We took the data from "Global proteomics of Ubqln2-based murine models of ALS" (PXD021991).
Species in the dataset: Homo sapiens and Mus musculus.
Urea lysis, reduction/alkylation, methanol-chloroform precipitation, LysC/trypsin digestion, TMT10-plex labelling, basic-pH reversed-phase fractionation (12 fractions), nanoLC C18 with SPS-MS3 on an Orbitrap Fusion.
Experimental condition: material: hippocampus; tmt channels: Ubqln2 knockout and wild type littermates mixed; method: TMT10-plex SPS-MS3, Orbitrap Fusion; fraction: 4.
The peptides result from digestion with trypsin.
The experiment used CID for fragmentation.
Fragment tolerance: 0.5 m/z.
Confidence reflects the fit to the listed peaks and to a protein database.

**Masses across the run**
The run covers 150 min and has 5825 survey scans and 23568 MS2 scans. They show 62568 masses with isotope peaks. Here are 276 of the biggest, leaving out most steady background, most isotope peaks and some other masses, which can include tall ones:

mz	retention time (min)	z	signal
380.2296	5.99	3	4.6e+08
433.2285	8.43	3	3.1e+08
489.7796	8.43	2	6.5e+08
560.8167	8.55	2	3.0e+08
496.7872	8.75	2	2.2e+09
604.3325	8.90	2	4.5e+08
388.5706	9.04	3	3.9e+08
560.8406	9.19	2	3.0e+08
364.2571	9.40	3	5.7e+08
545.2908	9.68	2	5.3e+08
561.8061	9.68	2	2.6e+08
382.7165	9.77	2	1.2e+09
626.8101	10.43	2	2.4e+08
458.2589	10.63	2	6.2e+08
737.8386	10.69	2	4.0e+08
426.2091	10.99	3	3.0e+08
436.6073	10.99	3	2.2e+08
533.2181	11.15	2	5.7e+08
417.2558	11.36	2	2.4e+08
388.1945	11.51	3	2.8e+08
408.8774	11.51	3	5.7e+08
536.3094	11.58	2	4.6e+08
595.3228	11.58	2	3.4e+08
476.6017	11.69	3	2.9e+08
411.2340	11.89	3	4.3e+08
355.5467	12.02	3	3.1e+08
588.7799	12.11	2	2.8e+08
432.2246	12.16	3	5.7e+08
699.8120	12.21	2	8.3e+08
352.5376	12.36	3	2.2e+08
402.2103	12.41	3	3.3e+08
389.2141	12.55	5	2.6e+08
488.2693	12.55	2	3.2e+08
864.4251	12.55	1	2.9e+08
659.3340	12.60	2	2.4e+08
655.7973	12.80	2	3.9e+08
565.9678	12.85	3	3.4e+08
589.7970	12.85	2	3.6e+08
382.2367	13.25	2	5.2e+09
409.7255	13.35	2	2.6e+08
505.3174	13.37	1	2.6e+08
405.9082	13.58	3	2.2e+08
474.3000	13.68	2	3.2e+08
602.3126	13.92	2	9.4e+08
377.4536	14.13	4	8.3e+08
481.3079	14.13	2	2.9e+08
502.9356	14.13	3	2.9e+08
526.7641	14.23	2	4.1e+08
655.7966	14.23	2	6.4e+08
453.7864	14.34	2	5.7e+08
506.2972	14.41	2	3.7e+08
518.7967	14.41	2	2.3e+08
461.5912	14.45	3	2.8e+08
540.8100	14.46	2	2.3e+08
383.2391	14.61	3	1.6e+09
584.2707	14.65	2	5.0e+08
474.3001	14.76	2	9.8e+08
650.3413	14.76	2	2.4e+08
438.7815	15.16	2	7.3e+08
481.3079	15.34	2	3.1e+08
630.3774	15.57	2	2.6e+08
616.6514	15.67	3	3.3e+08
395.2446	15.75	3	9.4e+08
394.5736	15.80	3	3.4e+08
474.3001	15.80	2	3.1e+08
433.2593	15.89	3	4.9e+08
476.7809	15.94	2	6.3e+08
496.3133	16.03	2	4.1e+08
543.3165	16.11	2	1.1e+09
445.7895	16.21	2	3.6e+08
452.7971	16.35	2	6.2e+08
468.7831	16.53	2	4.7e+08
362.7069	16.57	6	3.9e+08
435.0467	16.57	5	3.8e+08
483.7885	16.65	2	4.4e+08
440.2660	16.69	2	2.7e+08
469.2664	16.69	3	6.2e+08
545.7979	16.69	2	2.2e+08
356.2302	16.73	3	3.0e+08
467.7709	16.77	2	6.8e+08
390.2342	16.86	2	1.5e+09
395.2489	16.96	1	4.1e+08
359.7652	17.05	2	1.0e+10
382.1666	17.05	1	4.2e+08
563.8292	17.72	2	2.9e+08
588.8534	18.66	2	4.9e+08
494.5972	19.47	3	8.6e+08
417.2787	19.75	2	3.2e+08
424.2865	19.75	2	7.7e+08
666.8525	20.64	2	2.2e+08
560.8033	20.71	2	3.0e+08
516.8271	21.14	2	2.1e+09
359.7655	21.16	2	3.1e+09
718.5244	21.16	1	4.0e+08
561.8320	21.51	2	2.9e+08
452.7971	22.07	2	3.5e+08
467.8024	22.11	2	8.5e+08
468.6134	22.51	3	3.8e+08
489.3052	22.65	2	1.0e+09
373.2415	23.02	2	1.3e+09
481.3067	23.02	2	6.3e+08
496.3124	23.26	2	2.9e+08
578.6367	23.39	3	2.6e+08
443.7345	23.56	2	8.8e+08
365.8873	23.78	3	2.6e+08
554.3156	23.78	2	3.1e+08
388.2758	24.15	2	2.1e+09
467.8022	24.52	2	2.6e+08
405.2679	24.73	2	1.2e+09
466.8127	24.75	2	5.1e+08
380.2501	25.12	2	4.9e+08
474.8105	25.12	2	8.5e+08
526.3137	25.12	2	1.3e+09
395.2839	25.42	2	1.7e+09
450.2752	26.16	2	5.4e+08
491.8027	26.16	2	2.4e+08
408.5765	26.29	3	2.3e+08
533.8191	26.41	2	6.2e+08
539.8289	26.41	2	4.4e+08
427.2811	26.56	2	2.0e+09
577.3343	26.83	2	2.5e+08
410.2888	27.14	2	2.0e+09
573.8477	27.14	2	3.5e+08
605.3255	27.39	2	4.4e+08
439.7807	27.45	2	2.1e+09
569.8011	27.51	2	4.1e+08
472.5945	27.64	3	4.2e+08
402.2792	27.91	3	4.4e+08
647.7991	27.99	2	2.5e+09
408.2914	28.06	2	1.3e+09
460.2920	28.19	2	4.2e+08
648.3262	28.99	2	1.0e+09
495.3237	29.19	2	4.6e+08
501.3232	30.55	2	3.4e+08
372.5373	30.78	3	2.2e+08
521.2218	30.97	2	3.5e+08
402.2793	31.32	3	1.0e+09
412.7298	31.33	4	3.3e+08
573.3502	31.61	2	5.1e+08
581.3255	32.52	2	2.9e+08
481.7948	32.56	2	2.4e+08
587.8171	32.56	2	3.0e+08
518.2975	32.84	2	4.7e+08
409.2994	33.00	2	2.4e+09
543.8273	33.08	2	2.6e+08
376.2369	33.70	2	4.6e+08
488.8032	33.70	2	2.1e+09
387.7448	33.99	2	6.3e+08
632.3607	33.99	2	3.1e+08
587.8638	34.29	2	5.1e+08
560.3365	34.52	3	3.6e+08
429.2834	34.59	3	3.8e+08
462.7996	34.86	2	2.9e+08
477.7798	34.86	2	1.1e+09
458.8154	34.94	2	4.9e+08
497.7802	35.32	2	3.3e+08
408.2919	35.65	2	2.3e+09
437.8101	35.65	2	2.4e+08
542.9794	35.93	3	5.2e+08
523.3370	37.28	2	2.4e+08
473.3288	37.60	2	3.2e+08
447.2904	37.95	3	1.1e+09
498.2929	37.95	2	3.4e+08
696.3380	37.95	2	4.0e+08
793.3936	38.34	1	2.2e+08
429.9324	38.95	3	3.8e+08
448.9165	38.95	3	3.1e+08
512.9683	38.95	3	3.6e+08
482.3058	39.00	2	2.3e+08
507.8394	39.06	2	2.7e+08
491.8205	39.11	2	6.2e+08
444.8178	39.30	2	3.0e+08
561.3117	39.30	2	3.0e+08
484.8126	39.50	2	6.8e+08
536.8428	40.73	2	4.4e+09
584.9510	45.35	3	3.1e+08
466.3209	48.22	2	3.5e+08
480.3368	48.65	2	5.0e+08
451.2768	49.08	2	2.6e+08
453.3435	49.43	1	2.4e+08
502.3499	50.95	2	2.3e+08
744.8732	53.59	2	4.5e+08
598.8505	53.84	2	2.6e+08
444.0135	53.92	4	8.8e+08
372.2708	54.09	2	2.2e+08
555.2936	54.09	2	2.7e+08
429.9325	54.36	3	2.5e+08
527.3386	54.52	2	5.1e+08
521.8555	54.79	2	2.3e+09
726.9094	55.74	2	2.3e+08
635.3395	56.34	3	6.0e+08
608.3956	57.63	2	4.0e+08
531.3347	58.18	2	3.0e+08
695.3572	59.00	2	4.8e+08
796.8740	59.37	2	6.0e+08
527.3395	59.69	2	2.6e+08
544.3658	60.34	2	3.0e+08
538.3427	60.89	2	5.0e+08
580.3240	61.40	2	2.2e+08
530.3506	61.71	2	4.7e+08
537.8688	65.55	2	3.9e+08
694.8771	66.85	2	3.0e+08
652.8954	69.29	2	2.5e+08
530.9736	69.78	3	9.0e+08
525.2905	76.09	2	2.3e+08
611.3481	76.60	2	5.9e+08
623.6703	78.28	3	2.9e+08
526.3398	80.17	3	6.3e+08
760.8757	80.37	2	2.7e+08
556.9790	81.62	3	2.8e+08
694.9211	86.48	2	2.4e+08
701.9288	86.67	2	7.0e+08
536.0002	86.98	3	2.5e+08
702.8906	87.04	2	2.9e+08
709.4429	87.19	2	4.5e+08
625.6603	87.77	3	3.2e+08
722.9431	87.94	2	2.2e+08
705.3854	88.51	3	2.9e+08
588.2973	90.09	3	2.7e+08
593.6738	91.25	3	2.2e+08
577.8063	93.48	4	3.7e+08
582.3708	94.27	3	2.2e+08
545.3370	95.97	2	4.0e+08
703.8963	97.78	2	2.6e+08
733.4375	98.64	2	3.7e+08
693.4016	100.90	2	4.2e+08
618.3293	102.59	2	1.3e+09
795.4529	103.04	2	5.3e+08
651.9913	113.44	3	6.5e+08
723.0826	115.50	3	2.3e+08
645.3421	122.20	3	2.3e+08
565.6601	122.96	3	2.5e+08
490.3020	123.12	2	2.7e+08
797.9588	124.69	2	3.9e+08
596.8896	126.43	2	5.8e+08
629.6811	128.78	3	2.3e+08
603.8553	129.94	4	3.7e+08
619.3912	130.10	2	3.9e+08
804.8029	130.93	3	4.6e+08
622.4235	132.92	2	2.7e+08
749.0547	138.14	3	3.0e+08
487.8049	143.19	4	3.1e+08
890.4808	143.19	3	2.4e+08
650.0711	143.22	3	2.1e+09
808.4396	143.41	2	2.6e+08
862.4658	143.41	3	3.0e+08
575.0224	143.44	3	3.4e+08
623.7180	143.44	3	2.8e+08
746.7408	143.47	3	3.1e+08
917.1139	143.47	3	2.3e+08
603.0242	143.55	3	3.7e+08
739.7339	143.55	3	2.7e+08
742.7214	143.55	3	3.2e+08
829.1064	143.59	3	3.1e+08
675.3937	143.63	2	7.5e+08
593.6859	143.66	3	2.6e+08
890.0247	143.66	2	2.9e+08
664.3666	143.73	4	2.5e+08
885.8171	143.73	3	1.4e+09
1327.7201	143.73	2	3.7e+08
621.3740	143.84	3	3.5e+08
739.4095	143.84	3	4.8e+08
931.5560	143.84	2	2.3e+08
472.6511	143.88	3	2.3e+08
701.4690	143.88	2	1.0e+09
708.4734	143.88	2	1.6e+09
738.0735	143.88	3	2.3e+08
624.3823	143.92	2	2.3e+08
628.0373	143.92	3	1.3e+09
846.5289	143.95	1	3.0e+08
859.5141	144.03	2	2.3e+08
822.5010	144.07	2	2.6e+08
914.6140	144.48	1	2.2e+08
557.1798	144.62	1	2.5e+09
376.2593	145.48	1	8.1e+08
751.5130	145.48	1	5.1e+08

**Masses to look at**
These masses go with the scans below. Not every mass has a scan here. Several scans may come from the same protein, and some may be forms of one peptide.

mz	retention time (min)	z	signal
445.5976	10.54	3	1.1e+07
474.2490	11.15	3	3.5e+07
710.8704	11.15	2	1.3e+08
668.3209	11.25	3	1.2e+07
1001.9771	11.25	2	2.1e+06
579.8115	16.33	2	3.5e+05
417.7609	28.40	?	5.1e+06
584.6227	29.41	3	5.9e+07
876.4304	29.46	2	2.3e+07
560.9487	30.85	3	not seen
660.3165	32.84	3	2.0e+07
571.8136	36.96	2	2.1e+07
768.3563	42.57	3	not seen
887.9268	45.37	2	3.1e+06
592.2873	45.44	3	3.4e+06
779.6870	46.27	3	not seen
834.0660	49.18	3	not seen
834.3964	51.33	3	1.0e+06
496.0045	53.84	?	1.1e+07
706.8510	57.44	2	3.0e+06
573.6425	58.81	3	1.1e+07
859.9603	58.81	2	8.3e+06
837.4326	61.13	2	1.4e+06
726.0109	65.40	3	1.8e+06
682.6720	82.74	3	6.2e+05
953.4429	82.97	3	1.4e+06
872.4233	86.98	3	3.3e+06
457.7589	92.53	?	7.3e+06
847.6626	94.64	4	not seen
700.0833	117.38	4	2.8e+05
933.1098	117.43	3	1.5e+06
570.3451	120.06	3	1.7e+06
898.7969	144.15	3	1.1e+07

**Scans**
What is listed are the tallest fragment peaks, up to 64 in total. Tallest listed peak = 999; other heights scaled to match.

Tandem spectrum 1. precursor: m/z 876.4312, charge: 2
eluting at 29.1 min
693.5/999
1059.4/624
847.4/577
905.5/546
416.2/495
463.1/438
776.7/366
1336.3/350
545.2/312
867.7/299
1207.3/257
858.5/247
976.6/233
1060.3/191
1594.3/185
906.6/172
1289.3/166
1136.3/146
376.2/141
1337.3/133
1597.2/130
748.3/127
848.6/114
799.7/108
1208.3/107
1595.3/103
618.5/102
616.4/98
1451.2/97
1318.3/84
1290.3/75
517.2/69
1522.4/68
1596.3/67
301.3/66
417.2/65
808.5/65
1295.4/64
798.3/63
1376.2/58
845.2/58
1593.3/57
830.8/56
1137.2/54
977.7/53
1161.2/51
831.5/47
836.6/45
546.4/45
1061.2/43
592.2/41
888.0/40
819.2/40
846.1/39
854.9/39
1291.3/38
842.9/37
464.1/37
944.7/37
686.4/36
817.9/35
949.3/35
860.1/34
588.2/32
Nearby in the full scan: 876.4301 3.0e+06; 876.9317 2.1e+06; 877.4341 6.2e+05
Interpreted peaks:
m/z 376.2: y1
m/z 463.1: y2
m/z 592.2: y3
m/z 693.5: y4
m/z 808.5: y5
m/z 905.5: y6
m/z 976.6: y7
m/z 1136.3: y8
m/z 1207.3: y9
m/z 1336.3: y10
m/z 301.3: b1
m/z 416.2: b2
m/z 545.2: b3
m/z 616.4: b4
m/z 847.4: b6
m/z 1059.4: b8
m/z 1289.3: b10
m/z 517.2: a3
m/z 588.2: a4
m/z 748.3: a5
m/z 819.2: a6
m/z 867.7: precursor-H2O++
m/z 417.2: b2 isotope
m/z 464.1: y2 isotope
m/z 906.6: y6 isotope
m/z 977.7: y7 isotope
m/z 1060.3: b8 isotope
m/z 1137.2: y8 isotope
m/z 1208.3: y9 isotope
m/z 1290.3: b10 isotope
m/z 1337.3: y10 isotope
Shortlist: {"(tmt)-ADEAC(cam)APDTESK(tmt)": 0.99}
Source protein: Diacylglycerol kinase gamma (Dgkg, Q91WG7)

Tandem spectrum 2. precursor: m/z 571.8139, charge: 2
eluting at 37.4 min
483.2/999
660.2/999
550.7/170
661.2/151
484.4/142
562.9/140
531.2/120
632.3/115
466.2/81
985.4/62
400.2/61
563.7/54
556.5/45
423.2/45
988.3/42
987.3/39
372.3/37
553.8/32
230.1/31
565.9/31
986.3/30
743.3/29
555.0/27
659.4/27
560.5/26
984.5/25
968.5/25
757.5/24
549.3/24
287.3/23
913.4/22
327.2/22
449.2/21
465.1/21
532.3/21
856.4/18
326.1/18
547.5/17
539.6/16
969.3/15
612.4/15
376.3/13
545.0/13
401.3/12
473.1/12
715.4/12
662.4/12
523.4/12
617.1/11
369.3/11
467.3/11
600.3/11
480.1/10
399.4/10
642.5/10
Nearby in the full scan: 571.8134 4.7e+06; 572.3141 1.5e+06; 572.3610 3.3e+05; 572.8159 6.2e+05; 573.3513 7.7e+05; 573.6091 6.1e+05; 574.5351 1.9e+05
Interpreted peaks:
m/z 483.2: y4
m/z 743.3: y6
m/z 400.2: b2
m/z 531.2: b3
m/z 660.2: b4
m/z 968.5: b7
m/z 466.2: y4-NH3
m/z 632.3: a4
m/z 562.9: precursor-H2O++
m/z 401.3: b2 isotope
m/z 467.3: y4-NH3 isotope
m/z 484.4: y4 isotope
m/z 532.3: b3 isotope
m/z 661.2: b4 isotope
Shortlist: {"(tmt)-GIMEPPNR": 0.99}
Source protein: Capping protein inhibiting regulator of actin like (Cracdl, E9Q3M9)

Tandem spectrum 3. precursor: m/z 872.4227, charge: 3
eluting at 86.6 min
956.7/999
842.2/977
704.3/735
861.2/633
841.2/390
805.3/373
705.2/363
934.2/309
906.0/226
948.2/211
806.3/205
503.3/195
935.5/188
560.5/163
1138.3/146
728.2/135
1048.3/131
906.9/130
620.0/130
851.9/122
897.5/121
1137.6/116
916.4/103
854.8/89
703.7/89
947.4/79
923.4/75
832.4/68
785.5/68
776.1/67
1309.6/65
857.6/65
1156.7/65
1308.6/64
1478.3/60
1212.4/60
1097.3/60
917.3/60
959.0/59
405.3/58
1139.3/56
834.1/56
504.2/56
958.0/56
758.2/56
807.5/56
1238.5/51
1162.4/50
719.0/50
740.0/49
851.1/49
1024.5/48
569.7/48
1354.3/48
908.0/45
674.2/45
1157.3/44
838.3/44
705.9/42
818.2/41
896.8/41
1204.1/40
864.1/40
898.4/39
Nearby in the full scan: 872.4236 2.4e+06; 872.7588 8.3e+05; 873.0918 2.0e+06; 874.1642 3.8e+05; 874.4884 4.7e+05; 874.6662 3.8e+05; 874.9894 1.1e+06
Interpreted peaks:
m/z 405.3: y3
m/z 704.3: y6
m/z 805.3: y7
m/z 934.2: y8
m/z 740.0: y13++
m/z 503.3: b3
m/z 923.4: b7
m/z 1024.5: b8
m/z 1137.6: b9
m/z 1238.5: b10
m/z 620.0: b10++
m/z 728.2: b12++
m/z 841.2: b14++
m/z 906.0: b15++
m/z 956.7: b16++
m/z 916.4: y8-H2O
m/z 719.0: b12-H2O++
m/z 832.4: b14-H2O++
m/z 947.4: b16-H2O++
m/z 504.2: b3 isotope
m/z 705.2: y6 isotope
m/z 806.3: y7 isotope
m/z 917.3: y8-H2O isotope
Shortlist: {"(tmt)-GDTPPPETITDTNLETPSDTER": 0.90}
Source protein: Capping protein inhibiting regulator of actin like (Cracdl, E9Q3M9)

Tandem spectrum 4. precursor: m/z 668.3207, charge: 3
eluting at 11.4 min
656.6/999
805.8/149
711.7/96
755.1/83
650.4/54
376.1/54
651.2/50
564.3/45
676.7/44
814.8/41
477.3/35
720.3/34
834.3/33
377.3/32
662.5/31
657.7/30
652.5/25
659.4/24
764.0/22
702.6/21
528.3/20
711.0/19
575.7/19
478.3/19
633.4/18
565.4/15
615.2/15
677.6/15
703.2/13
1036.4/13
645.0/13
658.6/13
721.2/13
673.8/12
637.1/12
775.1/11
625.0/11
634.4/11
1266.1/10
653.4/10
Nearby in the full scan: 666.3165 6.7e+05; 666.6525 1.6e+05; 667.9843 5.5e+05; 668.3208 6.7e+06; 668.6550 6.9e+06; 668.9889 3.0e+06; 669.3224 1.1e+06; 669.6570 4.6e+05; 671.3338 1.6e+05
Interpreted peaks:
m/z 376.1: y1
m/z 477.3: y2
m/z 564.3: y3
m/z 834.3: b6
m/z 1036.4: b8
m/z 676.7: b12++
m/z 755.1: b14-H2O++
m/z 711.7: b13-H2O++ or b13-NH3++
m/z 805.8: b15-H2O++ or b15-NH3++
m/z 662.5: precursor-H2O+++
m/z 565.4: y3 isotope
Shortlist: {"(tmt)-ETTGSESDGGDSSSTK(tmt)": 0.90}
Source protein: SH3 domain-containing kinase-binding protein 1 (Sh3kbp1, Q8R550)

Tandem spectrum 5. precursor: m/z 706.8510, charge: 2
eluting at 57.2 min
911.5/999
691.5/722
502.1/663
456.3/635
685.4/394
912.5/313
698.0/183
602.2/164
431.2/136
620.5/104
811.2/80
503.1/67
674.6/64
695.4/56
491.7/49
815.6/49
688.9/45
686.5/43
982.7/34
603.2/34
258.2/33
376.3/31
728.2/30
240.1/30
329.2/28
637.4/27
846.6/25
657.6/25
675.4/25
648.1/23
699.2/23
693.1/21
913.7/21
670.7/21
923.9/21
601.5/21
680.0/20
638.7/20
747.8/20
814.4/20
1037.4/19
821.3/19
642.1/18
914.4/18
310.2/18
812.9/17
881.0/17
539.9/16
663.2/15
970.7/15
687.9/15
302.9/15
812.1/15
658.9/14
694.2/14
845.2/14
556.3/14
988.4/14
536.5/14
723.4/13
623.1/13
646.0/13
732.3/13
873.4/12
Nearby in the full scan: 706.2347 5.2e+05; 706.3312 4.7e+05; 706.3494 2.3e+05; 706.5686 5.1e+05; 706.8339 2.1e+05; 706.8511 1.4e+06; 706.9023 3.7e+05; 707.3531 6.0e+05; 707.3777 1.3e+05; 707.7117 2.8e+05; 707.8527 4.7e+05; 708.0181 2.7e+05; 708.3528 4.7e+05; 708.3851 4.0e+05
Interpreted peaks:
m/z 376.3: y1
m/z 602.2: y3
m/z 911.5: y6
m/z 456.3: y6++
m/z 491.7: y7++
m/z 620.5: y9++
m/z 431.2: b3
m/z 502.1: b4
m/z 811.2: b7
m/z 698.0: precursor-H2O++
m/z 503.1: b4 isotope
m/z 603.2: y3 isotope
m/z 812.1: b7 isotope
m/z 912.5: y6 isotope
Shortlist: {"(ac)-MEQAPPDPEK(tmt)": 0.99}
Source protein: Sorting nexin-4 (Snx4, Q91YJ2)

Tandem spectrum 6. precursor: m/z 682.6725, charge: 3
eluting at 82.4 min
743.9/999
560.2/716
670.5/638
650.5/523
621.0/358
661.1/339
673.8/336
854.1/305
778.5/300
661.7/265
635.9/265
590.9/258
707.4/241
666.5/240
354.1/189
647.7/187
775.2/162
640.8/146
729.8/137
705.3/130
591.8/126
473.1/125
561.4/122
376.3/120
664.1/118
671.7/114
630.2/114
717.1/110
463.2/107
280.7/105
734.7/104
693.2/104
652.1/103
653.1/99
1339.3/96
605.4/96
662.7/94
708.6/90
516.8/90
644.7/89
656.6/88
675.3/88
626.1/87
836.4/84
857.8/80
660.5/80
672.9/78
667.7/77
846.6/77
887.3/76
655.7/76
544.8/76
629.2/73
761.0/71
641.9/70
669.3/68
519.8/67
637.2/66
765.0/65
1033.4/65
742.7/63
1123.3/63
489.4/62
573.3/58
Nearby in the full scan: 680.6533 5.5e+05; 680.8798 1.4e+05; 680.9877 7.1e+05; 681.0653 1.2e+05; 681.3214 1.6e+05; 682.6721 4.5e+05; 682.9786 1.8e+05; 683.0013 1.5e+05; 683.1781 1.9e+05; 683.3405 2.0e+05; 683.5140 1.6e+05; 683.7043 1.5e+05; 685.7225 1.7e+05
Interpreted peaks:
m/z 376.3: y1
m/z 463.2: y2
m/z 560.2: y3
m/z 280.7: y3++
m/z 707.4: y4
m/z 836.4: y5
m/z 742.7: y11++
m/z 1123.3: b8
m/z 670.5: b10++
m/z 743.9: b11++
m/z 661.1: b10-H2O++
m/z 561.4: y3 isotope
Shortlist: {"(tmt)-FEGGNTC(cam)QSEFPSK(tmt)": 0.99}
Source protein: PHD finger protein 3 (Phf3, B2RQG2)

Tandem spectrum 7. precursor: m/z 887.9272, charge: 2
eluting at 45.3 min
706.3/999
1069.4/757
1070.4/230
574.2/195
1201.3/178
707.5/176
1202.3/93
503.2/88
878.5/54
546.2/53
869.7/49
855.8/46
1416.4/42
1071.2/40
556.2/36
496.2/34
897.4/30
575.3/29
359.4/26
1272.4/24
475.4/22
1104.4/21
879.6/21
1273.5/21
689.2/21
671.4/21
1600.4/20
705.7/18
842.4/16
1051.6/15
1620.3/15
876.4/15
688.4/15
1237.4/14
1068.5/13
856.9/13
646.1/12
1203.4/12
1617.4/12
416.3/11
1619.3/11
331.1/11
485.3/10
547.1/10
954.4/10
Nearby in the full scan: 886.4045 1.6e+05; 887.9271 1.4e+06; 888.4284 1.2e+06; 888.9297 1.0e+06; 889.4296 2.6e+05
Interpreted peaks:
m/z 706.3: y6
m/z 1104.4: y10
m/z 1201.3: y11
m/z 1272.4: y12
m/z 1416.4: y14
m/z 359.4: b1
m/z 503.2: b3
m/z 574.2: b4
m/z 671.4: b5
m/z 897.4: b7
m/z 954.4: b8
m/z 1069.4: b9
m/z 689.2: y6-NH3
m/z 556.2: b4-H2O
m/z 475.4: a3
m/z 546.2: a4
m/z 575.3: b4 isotope
m/z 707.5: y6 isotope
m/z 1070.4: b9 isotope
m/z 1202.3: y11 isotope
m/z 1273.5: y12 isotope
Shortlist: {"(tmt)-EGSAPPEGDPAFSER": 0.99}
Source protein: Capping protein inhibiting regulator of actin like (Cracdl, E9Q3M9)

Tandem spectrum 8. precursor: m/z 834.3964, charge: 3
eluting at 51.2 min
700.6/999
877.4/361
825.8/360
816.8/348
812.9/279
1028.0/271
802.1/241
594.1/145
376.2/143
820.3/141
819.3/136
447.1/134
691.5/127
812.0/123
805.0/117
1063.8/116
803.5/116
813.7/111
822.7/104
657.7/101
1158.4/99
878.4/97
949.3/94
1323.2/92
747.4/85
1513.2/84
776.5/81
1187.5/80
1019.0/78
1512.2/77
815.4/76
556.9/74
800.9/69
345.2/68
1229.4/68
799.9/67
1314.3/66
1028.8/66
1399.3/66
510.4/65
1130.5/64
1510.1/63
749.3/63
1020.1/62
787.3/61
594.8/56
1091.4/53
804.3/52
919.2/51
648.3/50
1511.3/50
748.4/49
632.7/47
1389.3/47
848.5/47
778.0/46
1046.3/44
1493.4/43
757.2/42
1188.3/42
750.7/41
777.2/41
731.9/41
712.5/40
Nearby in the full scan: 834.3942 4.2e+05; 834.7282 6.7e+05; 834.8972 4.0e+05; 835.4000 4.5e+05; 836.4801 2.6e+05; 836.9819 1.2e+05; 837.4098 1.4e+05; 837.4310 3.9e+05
Interpreted peaks:
m/z 376.2: y1
m/z 447.1: y2
m/z 747.4: y5
m/z 949.3: y7
m/z 556.9: y8++
m/z 657.7: y10++
m/z 812.9: y13++
m/z 1187.5: b10
m/z 594.1: b10++
m/z 1028.0: b18++
m/z 1063.8: b19++
m/z 825.8: b14-H2O++
m/z 1019.0: b18-H2O++
m/z 877.4: y14++ or b7
m/z 1188.3: b10 isotope
Shortlist: {"(tmt)-EGASSSEPNVSDYN(deam)SDNAAK(tmt)": 0.80}
Source protein: Diacylglycerol kinase gamma (Dgkg, Q91WG7), if the peptide is right

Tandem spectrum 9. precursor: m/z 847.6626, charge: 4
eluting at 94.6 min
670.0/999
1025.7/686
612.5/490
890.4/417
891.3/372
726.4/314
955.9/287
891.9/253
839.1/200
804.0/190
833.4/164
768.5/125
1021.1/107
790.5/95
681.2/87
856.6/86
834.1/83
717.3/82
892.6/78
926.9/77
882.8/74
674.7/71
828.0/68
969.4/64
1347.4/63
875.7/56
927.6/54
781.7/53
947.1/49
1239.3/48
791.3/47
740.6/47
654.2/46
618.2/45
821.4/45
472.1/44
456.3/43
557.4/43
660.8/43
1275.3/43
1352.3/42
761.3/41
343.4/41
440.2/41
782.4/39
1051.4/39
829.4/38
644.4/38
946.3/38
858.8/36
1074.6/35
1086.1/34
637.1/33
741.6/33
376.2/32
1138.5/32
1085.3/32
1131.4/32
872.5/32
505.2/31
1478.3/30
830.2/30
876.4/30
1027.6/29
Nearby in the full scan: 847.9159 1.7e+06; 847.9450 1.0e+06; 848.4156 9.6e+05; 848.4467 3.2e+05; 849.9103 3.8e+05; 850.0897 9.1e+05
Interpreted peaks:
m/z 376.2: y1
m/z 505.2: y2
m/z 670.0: y10++
m/z 726.4: y11++
m/z 790.5: y12++
m/z 891.9: y14++
m/z 926.9: y15++
m/z 955.9: y16++
m/z 1021.1: y17++
m/z 681.2: y17+++
m/z 833.4: y22+++
m/z 472.1: b2
m/z 761.3: b5
m/z 890.4: b6
m/z 768.5: b13++
m/z 804.0: b14++
m/z 1025.7: b18++
m/z 612.5: y9++ or y15-H2O+++
Shortlist: {"(tmt)-EITTSEPGSSEMGASDQLDPQEGAHVEK(tmt)": 0.99}
Source protein: Golgi-specific brefeldin A-resistance guanine nucleotide exchange factor 1 (Gbf1, Q6DFZ1)

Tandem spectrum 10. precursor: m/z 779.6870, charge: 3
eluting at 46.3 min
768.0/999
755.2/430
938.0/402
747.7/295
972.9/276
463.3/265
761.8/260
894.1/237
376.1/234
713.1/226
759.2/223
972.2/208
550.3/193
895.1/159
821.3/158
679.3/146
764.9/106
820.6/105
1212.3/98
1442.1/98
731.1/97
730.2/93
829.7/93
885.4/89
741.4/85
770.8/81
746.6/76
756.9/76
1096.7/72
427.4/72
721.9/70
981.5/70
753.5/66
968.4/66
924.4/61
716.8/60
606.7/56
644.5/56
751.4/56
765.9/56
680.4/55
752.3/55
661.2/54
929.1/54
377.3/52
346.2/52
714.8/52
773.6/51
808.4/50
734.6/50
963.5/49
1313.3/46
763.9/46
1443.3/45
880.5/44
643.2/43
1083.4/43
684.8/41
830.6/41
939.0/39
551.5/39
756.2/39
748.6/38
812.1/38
Interpreted peaks:
m/z 376.1: y1
m/z 463.3: y2
m/z 550.3: y3
m/z 679.3: y4
m/z 808.4: y5
m/z 759.2: y11++
m/z 821.3: b6
m/z 968.4: b7
m/z 1083.4: b8
m/z 1212.3: b9
m/z 606.7: b9++
m/z 1313.3: b10
m/z 721.9: b11++
m/z 829.7: b13++
m/z 894.1: b14++
m/z 938.0: b15++
m/z 981.5: b16++
m/z 661.2: y4-H2O
m/z 820.6: b13-H2O++
m/z 885.4: b14-H2O++
m/z 972.2: b16-H2O++
m/z 377.3: y1 isotope
m/z 680.4: y4 isotope
Shortlist: {"(tmt)-AESC(cam)GSFDETESEESSK(tmt)": 0.99}
Source protein: Sorting nexin-24 (Snx24, Q9CRB0)

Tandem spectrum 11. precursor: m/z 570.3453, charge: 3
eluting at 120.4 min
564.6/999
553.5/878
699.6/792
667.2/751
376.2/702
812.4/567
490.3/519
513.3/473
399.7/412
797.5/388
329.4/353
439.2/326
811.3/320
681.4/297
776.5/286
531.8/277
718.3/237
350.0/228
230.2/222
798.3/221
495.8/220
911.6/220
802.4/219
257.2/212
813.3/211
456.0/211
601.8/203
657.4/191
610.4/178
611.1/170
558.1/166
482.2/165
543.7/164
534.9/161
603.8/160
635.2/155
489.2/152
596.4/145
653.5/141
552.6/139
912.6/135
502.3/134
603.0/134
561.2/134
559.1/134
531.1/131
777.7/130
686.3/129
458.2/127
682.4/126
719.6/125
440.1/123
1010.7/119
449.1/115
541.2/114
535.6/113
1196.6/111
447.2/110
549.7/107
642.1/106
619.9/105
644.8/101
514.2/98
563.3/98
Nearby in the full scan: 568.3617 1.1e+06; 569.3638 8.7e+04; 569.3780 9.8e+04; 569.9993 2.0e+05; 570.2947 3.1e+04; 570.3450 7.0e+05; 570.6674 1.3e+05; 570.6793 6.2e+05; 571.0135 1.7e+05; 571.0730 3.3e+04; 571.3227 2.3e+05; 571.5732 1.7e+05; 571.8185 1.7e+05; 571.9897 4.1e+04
Interpreted peaks:
m/z 376.2: y1
m/z 513.3: y2
m/z 257.2: y2++
m/z 699.6: y4
m/z 399.7: y5++
m/z 449.1: y6++
m/z 619.9: y9++
m/z 681.4: b4
m/z 812.4: b5
m/z 911.6: b6
m/z 1010.7: b7
m/z 1196.6: b9
m/z 667.2: b10++
m/z 564.6: precursor-H2O+++
m/z 514.2: y2 isotope
m/z 682.4: b4 isotope
m/z 813.3: b5 isotope
m/z 912.6: b6 isotope
Shortlist: {"(tmt)-QLPIMVVGEHK(tmt)": 0.50, "(tmt)-QLPLMVVGEHK(tmt)": 0.50}
Source protein: WD repeat-containing protein 47 (Wdr47, Q8CGF6)

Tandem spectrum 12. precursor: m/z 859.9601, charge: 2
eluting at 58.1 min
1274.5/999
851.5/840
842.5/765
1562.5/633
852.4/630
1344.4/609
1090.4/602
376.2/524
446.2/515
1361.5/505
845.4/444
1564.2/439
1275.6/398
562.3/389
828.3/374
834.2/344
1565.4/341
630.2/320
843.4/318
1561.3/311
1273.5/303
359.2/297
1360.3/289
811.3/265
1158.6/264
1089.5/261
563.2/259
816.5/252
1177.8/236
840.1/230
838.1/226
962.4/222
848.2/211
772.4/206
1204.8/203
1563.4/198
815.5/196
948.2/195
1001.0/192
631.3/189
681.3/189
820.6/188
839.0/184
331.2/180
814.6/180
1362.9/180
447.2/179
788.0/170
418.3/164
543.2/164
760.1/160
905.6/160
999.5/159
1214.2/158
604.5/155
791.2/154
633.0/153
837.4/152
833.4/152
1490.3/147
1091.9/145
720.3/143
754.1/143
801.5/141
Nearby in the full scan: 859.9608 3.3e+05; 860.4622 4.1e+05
Interpreted peaks:
m/z 376.2: y1
m/z 562.3: y2
m/z 720.3: y4
m/z 834.2: y5
m/z 1089.5: y8
m/z 1273.5: y10
m/z 543.2: b3
m/z 630.2: b4
m/z 828.3: b6
m/z 999.5: b8
m/z 1158.6: y9-H2O
m/z 331.2: a1
m/z 418.3: a2
m/z 359.2: b1 or y1-NH3
m/z 446.2: b2 or y6++
Shortlist: {"(tmt)-ESPSPTGNSAWK(tmt)": 0.99}
Source protein: Capping protein inhibiting regulator of actin like (Cracdl, E9Q3M9)

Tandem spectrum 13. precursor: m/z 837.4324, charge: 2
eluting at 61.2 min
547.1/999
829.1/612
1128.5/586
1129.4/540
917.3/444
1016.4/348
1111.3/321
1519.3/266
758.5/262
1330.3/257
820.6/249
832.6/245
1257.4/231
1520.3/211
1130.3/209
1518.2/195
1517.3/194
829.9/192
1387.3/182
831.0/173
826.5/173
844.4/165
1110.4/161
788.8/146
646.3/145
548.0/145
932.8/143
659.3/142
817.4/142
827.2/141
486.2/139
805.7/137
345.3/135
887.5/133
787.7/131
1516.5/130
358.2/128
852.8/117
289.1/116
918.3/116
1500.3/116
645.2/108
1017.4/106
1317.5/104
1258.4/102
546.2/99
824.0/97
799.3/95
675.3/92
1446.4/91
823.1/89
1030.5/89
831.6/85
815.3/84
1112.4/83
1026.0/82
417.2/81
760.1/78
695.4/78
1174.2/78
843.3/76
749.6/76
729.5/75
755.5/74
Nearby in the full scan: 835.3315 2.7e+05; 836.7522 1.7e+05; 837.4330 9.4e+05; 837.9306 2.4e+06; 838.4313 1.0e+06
Interpreted peaks:
m/z 417.2: y3
m/z 546.2: y4
m/z 645.2: y5
m/z 358.2: b1
m/z 486.2: b2
m/z 843.3: b5
m/z 1128.5: b8
m/z 1257.4: b9
m/z 1110.4: b8-H2O
m/z 1111.3: b8-NH3
m/z 815.3: a5
m/z 1112.4: b8-NH3 isotope
m/z 1258.4: b9 isotope
Shortlist: {"(tmt)-QQLEDGEVEIER": 0.95}
Source protein: Ras-specific guanine nucleotide-releasing factor 1 (Rasgrf1, P27671)

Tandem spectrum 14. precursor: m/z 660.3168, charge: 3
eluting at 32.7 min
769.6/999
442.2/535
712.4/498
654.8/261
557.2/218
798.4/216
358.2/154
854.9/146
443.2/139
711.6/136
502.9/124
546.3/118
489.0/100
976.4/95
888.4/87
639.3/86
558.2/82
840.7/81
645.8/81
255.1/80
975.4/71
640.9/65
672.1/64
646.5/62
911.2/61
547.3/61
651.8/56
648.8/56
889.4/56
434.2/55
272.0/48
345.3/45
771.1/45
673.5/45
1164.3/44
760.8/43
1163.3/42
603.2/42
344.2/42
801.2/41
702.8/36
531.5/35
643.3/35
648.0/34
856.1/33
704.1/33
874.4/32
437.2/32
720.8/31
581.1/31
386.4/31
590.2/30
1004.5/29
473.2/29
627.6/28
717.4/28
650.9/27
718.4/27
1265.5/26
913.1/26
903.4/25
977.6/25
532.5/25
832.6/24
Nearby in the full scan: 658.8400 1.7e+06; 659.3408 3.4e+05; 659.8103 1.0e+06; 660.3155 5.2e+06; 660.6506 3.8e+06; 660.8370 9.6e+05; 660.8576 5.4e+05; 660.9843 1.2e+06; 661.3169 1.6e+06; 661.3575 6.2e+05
Interpreted peaks:
m/z 272.0: y2
m/z 442.2: y4
m/z 557.2: y5
m/z 801.2: y7
m/z 888.4: y8
m/z 975.4: y9
m/z 437.2: b6++
m/z 1004.5: b7
m/z 502.9: b7++
m/z 546.3: b8++
m/z 711.6: b11++
m/z 769.6: b12++
m/z 255.1: y2-NH3
m/z 976.4: a7
m/z 358.2: a1 or b4++
m/z 645.8: b10-NH3++ or b10-H2O++
m/z 443.2: y4 isotope
m/z 558.2: y5 isotope
m/z 889.4: y8 isotope
Shortlist: {"(tmt)-RAEETGMSSEDDGLPR": 0.99}
Source protein: Capping protein inhibiting regulator of actin like (Cracdl, E9Q3M9)

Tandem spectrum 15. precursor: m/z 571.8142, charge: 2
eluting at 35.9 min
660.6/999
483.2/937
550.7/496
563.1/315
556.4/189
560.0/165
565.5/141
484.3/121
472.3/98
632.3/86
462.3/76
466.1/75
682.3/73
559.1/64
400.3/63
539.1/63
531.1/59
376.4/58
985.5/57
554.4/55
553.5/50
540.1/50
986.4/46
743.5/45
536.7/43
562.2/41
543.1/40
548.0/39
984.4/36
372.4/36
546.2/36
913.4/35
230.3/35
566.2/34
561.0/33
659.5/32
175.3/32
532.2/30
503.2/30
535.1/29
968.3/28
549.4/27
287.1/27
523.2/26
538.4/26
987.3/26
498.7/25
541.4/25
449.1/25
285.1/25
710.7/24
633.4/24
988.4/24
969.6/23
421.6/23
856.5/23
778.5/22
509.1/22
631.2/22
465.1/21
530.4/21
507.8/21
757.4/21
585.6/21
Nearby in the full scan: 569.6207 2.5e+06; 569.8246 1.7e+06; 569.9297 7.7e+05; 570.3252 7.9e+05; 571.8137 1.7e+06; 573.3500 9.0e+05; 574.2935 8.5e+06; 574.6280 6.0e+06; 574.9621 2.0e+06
Same precursor as scan 2, but 2 min earlier. Recurring here: scan 2's b2, b4, y4 and y6.
Interpreted peaks:
m/z 175.3: y1
m/z 483.2: y4
m/z 743.5: y6
m/z 856.5: y7
m/z 400.3: b2
m/z 660.6: b4
m/z 757.4: b5
m/z 632.3: a4
m/z 563.1: precursor-H2O++
m/z 484.3: y4 isotope
Shortlist: {"(tmt)-GIMEPPNR": 0.98}
Source protein: Capping protein inhibiting regulator of actin like (Cracdl, E9Q3M9)

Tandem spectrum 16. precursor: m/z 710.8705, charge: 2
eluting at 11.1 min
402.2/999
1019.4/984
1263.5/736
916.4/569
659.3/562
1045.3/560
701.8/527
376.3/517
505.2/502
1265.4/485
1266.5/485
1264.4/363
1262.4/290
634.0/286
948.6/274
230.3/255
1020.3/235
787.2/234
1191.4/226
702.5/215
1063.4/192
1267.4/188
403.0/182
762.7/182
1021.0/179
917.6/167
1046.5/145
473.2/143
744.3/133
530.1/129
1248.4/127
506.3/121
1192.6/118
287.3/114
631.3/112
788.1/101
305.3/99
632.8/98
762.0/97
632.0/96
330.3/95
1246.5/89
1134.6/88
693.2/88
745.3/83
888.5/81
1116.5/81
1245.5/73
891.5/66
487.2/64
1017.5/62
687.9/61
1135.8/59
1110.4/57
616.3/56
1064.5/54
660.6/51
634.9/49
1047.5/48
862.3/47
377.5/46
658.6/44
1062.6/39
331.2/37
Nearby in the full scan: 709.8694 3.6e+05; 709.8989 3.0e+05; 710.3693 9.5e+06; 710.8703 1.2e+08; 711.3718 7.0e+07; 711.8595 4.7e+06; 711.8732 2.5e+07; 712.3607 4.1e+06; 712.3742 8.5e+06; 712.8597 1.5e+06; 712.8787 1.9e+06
Interpreted peaks:
m/z 376.3: y1
m/z 505.2: y2
m/z 891.5: y5
m/z 948.6: y6
m/z 1019.4: y7
m/z 1134.6: y8
m/z 287.3: b1
m/z 402.2: b2
m/z 473.2: b3
m/z 530.1: b4
m/z 659.3: b5
m/z 787.2: b6
m/z 916.4: b7
m/z 1045.3: b8
m/z 487.2: y2-H2O
m/z 616.3: y3-H2O
m/z 744.3: y4-H2O
m/z 1116.5: y8-H2O
m/z 631.3: a5
m/z 1017.5: a8
m/z 701.8: precursor-H2O++
m/z 377.5: y1 isotope
m/z 403.0: b2 isotope
m/z 506.3: y2 isotope
m/z 745.3: y4-H2O isotope
m/z 788.1: b6 isotope
m/z 917.6: b7 isotope
m/z 1020.3: y7 isotope
m/z 1046.5: b8 isotope
m/z 1135.8: y8 isotope
Shortlist: {"(tmt)-GDAGEQEEK(tmt)": 0.99}
Source protein: Uncharacterized protein KIAA0513 (Kiaa0513, Q8R0A7)

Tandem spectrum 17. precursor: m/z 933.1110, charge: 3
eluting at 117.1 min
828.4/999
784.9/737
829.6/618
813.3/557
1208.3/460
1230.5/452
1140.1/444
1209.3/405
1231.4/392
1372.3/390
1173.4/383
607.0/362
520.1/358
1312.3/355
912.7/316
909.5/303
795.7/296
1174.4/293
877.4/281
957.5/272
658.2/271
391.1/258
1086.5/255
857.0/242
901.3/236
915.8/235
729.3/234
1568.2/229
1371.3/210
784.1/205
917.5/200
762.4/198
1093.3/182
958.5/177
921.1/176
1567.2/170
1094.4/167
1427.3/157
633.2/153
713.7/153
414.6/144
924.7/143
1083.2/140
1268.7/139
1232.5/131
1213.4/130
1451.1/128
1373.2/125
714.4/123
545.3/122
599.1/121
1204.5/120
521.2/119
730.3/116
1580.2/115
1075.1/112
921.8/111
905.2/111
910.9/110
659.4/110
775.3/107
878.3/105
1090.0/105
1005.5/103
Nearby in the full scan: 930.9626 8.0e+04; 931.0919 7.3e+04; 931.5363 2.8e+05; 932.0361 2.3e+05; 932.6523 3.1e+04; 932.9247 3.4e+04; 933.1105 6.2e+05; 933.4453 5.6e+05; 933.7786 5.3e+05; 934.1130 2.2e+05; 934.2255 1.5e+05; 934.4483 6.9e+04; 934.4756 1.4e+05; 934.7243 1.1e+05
Interpreted peaks:
m/z 391.1: y3
m/z 520.1: y4
m/z 633.2: y5
m/z 762.4: y6
m/z 877.4: y7
m/z 1093.3: y9
m/z 1208.3: y10
m/z 1371.3: y11
m/z 784.1: y13++
m/z 813.3: y14++
m/z 921.1: y16++
m/z 545.3: b3
m/z 658.2: b4
m/z 729.3: b5
m/z 828.4: b6
m/z 957.5: b7
m/z 1086.5: b8
m/z 1173.4: b9
m/z 1230.5: b10
m/z 713.7: b12++
m/z 1204.5: b20++
m/z 1268.7: b21++
m/z 1312.3: b22++
m/z 775.3: y13-H2O++
m/z 521.2: y4 isotope
m/z 659.4: b4 isotope
m/z 730.3: b5 isotope
m/z 878.3: y7 isotope
m/z 958.5: b7 isotope
m/z 1174.4: b9 isotope
m/z 1209.3: y10 isotope
m/z 1231.4: b10 isotope
Shortlist: {"(tmt)-SEVIAVEESGPVYDSEDELEESR": 0.99}
Source protein: Capping protein inhibiting regulator of actin like (Cracdl, E9Q3M9)

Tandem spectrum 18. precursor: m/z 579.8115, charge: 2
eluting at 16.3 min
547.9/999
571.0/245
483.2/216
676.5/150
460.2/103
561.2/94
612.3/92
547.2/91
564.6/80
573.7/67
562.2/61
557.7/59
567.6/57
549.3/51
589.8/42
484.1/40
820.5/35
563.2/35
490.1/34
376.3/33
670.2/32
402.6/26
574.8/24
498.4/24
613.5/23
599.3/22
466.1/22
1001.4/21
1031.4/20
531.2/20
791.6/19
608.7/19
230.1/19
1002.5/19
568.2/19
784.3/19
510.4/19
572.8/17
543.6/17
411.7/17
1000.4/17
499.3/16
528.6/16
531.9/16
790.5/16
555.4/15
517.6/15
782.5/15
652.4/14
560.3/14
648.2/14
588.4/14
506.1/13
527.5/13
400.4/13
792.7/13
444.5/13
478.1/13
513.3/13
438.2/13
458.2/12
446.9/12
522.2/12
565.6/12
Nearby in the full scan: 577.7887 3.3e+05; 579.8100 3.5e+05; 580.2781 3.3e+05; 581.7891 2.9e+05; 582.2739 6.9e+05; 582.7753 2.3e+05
Compared with scan 2, the neutral mass is about 16.00 Da heavier. The peaks in common include scan 2's y4. Shifted by that mass: that scan's b3 to 547.2, b4 to 676.5.
Interpreted peaks:
m/z 483.2: y4
m/z 612.3: y5
m/z 547.2: b3
m/z 676.5: b4
m/z 466.1: y4-NH3
m/z 571.0: precursor-H2O++
m/z 484.1: y4 isotope
Shortlist: {"(tmt)-GIM(ox)EPPNR": 0.85}
Source protein: Capping protein inhibiting regulator of actin like (Cracdl, E9Q3M9)

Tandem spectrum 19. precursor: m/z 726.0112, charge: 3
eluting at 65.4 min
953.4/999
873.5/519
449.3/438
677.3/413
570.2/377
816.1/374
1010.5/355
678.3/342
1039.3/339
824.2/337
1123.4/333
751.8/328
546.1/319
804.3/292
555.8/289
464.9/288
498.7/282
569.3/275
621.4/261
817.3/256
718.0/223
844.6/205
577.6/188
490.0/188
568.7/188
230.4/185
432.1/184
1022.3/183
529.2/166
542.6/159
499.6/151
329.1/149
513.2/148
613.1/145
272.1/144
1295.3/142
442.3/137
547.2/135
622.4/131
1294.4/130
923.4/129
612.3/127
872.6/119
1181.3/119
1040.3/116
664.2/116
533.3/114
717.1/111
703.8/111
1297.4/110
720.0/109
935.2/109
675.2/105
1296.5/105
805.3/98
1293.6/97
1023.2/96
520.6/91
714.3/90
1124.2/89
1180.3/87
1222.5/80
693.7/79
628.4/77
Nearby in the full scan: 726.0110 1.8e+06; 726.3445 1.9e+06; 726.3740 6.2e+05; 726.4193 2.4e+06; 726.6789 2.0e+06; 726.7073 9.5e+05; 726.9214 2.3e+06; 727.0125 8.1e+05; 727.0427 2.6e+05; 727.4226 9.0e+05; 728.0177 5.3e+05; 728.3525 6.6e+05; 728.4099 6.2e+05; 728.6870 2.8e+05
Interpreted peaks:
m/z 272.1: y2
m/z 432.1: y3
m/z 546.1: y5
m/z 675.2: y6
m/z 804.3: y7
m/z 935.2: y8
m/z 1022.3: y9
m/z 1180.3: y11
m/z 449.3: b6++
m/z 498.7: b7++
m/z 542.6: b8++
m/z 621.4: b10++
m/z 751.8: b12++
m/z 816.1: b13++
m/z 953.4: b16++
m/z 529.2: y5-NH3
m/z 677.3: b4-H2O
m/z 612.3: y17+++ or b10-H2O++
m/z 844.6: b14++ or y16-H2O++
m/z 805.3: y7 isotope
m/z 1023.2: y9 isotope
Shortlist: {"(tmt)-LQHSMAVSASMEEGGC(cam)PR": 0.99}
Source protein: Capping protein inhibiting regulator of actin like (Cracdl, E9Q3M9)

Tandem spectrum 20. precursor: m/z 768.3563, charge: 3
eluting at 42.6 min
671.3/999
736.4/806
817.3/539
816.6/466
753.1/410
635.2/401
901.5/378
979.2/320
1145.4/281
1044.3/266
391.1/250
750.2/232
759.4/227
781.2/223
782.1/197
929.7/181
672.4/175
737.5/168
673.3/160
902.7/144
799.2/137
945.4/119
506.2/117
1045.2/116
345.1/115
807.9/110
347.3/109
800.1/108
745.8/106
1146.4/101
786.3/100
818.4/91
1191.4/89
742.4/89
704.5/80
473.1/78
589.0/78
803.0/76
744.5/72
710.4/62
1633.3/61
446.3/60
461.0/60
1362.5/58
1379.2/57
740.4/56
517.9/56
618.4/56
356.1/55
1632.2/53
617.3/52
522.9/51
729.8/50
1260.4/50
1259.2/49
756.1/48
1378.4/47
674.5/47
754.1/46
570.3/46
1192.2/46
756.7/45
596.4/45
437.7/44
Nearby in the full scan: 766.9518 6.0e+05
Interpreted peaks:
m/z 347.3: y3
m/z 446.3: y4
m/z 671.3: y7
m/z 742.4: y8
m/z 817.3: b7
m/z 437.7: b8++
m/z 945.4: b9
m/z 753.1: b15++
m/z 781.2: b16++
m/z 816.6: b17++
m/z 929.7: b20++
m/z 979.2: b21++
m/z 807.9: b17-H2O++
m/z 672.4: y7 isotope
m/z 818.4: b7 isotope
Shortlist: {"(tmt)-AGDTGDAGAVGC(cam)GDAGAPGAVN(deam)GR": 0.80}
Source protein: B-cell lymphoma/leukemia 11B (Bcl11b, Q99PV8), if the peptide is right

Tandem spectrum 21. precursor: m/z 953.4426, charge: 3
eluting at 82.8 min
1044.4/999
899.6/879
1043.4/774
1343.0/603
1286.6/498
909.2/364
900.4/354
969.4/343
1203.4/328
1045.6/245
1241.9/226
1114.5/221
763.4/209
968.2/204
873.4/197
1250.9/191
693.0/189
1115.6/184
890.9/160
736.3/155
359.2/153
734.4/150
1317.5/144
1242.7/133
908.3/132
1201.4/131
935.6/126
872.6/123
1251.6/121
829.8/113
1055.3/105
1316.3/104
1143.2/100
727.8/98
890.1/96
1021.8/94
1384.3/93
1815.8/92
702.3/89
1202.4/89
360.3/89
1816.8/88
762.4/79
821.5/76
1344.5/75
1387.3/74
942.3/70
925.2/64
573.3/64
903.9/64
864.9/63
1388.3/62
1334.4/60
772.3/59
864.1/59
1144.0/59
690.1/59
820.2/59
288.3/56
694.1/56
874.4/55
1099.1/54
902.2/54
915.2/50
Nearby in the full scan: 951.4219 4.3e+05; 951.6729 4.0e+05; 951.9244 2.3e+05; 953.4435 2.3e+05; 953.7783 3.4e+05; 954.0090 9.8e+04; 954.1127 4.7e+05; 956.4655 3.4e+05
Interpreted peaks:
m/z 288.3: y2
m/z 359.2: y3
m/z 573.3: y5
m/z 702.3: y6
m/z 1043.4: y9
m/z 1114.5: y10
m/z 1201.4: y11
m/z 1316.3: y12
m/z 1387.3: y13
m/z 902.2: y17++
m/z 734.4: b5
m/z 821.5: b6
m/z 968.2: b7
m/z 1055.3: b8
m/z 693.0: b11++
m/z 736.3: b12++
m/z 772.3: b13++
m/z 829.8: b14++
m/z 872.6: b15++
m/z 1815.8: b16
m/z 908.3: b16++
m/z 1143.2: b20++
m/z 1250.9: b22++
m/z 1343.0: b24++
m/z 820.2: b14-H2O++
m/z 899.6: b16-H2O++
m/z 1241.9: b22-H2O++ or b22-NH3++
m/z 1115.6: y10 isotope
m/z 1202.4: y11 isotope
m/z 1388.3: y13 isotope
m/z 1816.8: b16 isotope
Shortlist: {"(tmt)-SSSNESFSSNQSADSAPDEETLALR": 0.99}
Source protein: Uncharacterized protein KIAA0513 (Kiaa0513, Q8R0A7)

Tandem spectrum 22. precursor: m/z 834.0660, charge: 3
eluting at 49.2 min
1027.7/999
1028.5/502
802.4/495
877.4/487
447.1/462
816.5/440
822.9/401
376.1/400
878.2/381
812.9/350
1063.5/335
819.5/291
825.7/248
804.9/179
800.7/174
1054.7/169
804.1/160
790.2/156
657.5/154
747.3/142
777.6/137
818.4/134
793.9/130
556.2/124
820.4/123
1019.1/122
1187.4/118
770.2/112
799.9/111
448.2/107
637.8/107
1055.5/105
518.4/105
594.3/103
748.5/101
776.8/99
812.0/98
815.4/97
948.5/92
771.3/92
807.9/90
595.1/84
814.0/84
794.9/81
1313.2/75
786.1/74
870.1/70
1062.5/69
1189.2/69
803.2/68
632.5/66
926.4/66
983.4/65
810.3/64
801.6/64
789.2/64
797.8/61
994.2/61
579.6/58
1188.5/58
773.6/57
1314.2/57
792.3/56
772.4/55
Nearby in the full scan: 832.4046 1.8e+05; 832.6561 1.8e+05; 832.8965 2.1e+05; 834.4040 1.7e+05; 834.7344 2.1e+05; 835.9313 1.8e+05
Interpreted peaks:
m/z 376.1: y1
m/z 447.1: y2
m/z 518.4: y3
m/z 632.5: y4
m/z 747.3: y5
m/z 948.5: y7
m/z 657.5: y10++
m/z 1187.4: b10
m/z 594.3: b10++
m/z 637.8: b11++
m/z 776.8: b13++
m/z 1027.7: b18++
m/z 1062.5: y19-H2O++
m/z 556.2: b4-H2O or y8++
m/z 877.4: b15++ or b7
m/z 448.2: y2 isotope
m/z 1188.5: b10 isotope
Shortlist: {"(tmt)-EGASSSEPNVSDYNSDNAAK(tmt)": 0.99}
Source protein: Diacylglycerol kinase gamma (Dgkg, Q91WG7)

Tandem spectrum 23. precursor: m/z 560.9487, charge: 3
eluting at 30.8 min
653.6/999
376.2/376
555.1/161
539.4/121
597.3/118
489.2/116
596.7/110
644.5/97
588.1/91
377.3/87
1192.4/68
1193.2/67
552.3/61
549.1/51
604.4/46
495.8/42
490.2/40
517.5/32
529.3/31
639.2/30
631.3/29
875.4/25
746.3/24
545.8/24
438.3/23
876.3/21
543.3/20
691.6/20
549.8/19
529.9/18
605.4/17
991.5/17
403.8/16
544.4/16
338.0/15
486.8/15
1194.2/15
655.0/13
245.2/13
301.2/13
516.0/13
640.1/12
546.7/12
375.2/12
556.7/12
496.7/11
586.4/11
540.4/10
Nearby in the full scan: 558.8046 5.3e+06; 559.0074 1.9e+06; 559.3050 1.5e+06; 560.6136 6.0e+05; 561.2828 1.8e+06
Interpreted peaks:
m/z 376.2: y1
m/z 489.2: y2
m/z 604.4: y3
m/z 631.3: b5
m/z 746.3: b6
m/z 875.4: b7
m/z 438.3: b7++
m/z 495.8: b8++
m/z 539.4: b9++
m/z 1192.4: b10
m/z 596.7: b10++
m/z 653.6: b11++
m/z 644.5: b11-H2O++
m/z 588.1: b10-H2O++ or b10-NH3++
m/z 555.1: precursor-H2O+++
m/z 377.3: y1 isotope
m/z 490.2: y2 isotope
m/z 605.4: y3 isotope
Shortlist: {"(tmt)-AGSADDEDSDIK(tmt)": 0.99}
Source protein: Ras-specific guanine nucleotide-releasing factor 1 (Rasgrf1, P27671)

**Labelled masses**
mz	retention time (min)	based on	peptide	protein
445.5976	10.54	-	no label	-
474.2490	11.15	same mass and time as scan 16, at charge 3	(tmt)-GDAGEQEEK(tmt)	Kiaa0513
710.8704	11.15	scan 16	(tmt)-GDAGEQEEK(tmt)	Kiaa0513
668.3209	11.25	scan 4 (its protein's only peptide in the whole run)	(tmt)-ETTGSESDGGDSSSTK(tmt)	Sh3kbp1 (rests on one peptide)
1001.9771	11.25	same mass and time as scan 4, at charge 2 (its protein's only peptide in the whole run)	(tmt)-ETTGSESDGGDSSSTK(tmt)	Sh3kbp1 (rests on one peptide)
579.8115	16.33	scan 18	(tmt)-GIM(ox)EPPNR	Cracdl
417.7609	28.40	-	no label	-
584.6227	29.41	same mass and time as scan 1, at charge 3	(tmt)-ADEAC(cam)APDTESK(tmt)	Dgkg
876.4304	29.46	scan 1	(tmt)-ADEAC(cam)APDTESK(tmt)	Dgkg
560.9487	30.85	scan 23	(tmt)-AGSADDEDSDIK(tmt)	Rasgrf1
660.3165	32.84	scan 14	(tmt)-RAEETGMSSEDDGLPR	Cracdl
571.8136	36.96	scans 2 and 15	(tmt)-GIMEPPNR	Cracdl
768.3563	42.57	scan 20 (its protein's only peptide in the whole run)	(tmt)-AGDTGDAGAVGC(cam)GDAGAPGAVN(deam)GR (uncertain)	Bcl11b, if the peptide is right (rests on one peptide)
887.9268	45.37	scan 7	(tmt)-EGSAPPEGDPAFSER	Cracdl
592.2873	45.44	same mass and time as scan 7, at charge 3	(tmt)-EGSAPPEGDPAFSER	Cracdl
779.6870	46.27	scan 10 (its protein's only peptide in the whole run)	(tmt)-AESC(cam)GSFDETESEESSK(tmt)	Snx24 (rests on one peptide)
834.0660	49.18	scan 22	(tmt)-EGASSSEPNVSDYNSDNAAK(tmt)	Dgkg
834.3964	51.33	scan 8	(tmt)-EGASSSEPNVSDYN(deam)SDNAAK(tmt) (uncertain)	Dgkg, if the peptide is right
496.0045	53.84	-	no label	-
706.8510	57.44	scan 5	(ac)-MEQAPPDPEK(tmt)	Snx4
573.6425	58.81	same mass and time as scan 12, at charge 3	(tmt)-ESPSPTGNSAWK(tmt)	Cracdl
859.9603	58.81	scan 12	(tmt)-ESPSPTGNSAWK(tmt)	Cracdl
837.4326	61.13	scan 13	(tmt)-QQLEDGEVEIER	Rasgrf1
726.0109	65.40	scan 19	(tmt)-LQHSMAVSASMEEGGC(cam)PR	Cracdl
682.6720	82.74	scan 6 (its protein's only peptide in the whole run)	(tmt)-FEGGNTC(cam)QSEFPSK(tmt)	Phf3 (rests on one peptide)
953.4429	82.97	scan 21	(tmt)-SSSNESFSSNQSADSAPDEETLALR	Kiaa0513
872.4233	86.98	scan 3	(tmt)-GDTPPPETITDTNLETPSDTER	Cracdl
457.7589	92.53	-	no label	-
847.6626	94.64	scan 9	(tmt)-EITTSEPGSSEMGASDQLDPQEGAHVEK(tmt)	Gbf1
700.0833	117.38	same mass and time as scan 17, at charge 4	(tmt)-SEVIAVEESGPVYDSEDELEESR	Cracdl
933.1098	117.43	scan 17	(tmt)-SEVIAVEESGPVYDSEDELEESR	Cracdl
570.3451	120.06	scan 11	(tmt)-QLPIMVVGEHK(tmt) (I or L uncertain)	Wdr47
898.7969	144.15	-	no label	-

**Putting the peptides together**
- Scans 1 and 22: 2 peptides of Diacylglycerol kinase gamma (Dgkg, Q91WG7). These scans cover residues 93-124 of its 788 residues. Scan 8 may belong here too.
- Scans 2, 3, 7, 12, 14, 15, 17, 18 and 19: 7 peptides of Capping protein inhibiting regulator of actin like (Cracdl, E9Q3M9). These scans cover residues 44-55, 61-83, 146-161, 316-333, 420-434, 644-651 and 658-679 of its 1175 residues.
- Scans 13 and 23: 2 peptides of Ras-specific guanine nucleotide-releasing factor 1 (Rasgrf1, P27671). These scans cover residues 163-174 and 197-208 of its 1262 residues.
- Scans 16 and 21: 2 peptides of Uncharacterized protein KIAA0513 (Kiaa0513, Q8R0A7). These scans cover residues 72-96 and 324-332 of its 407 residues.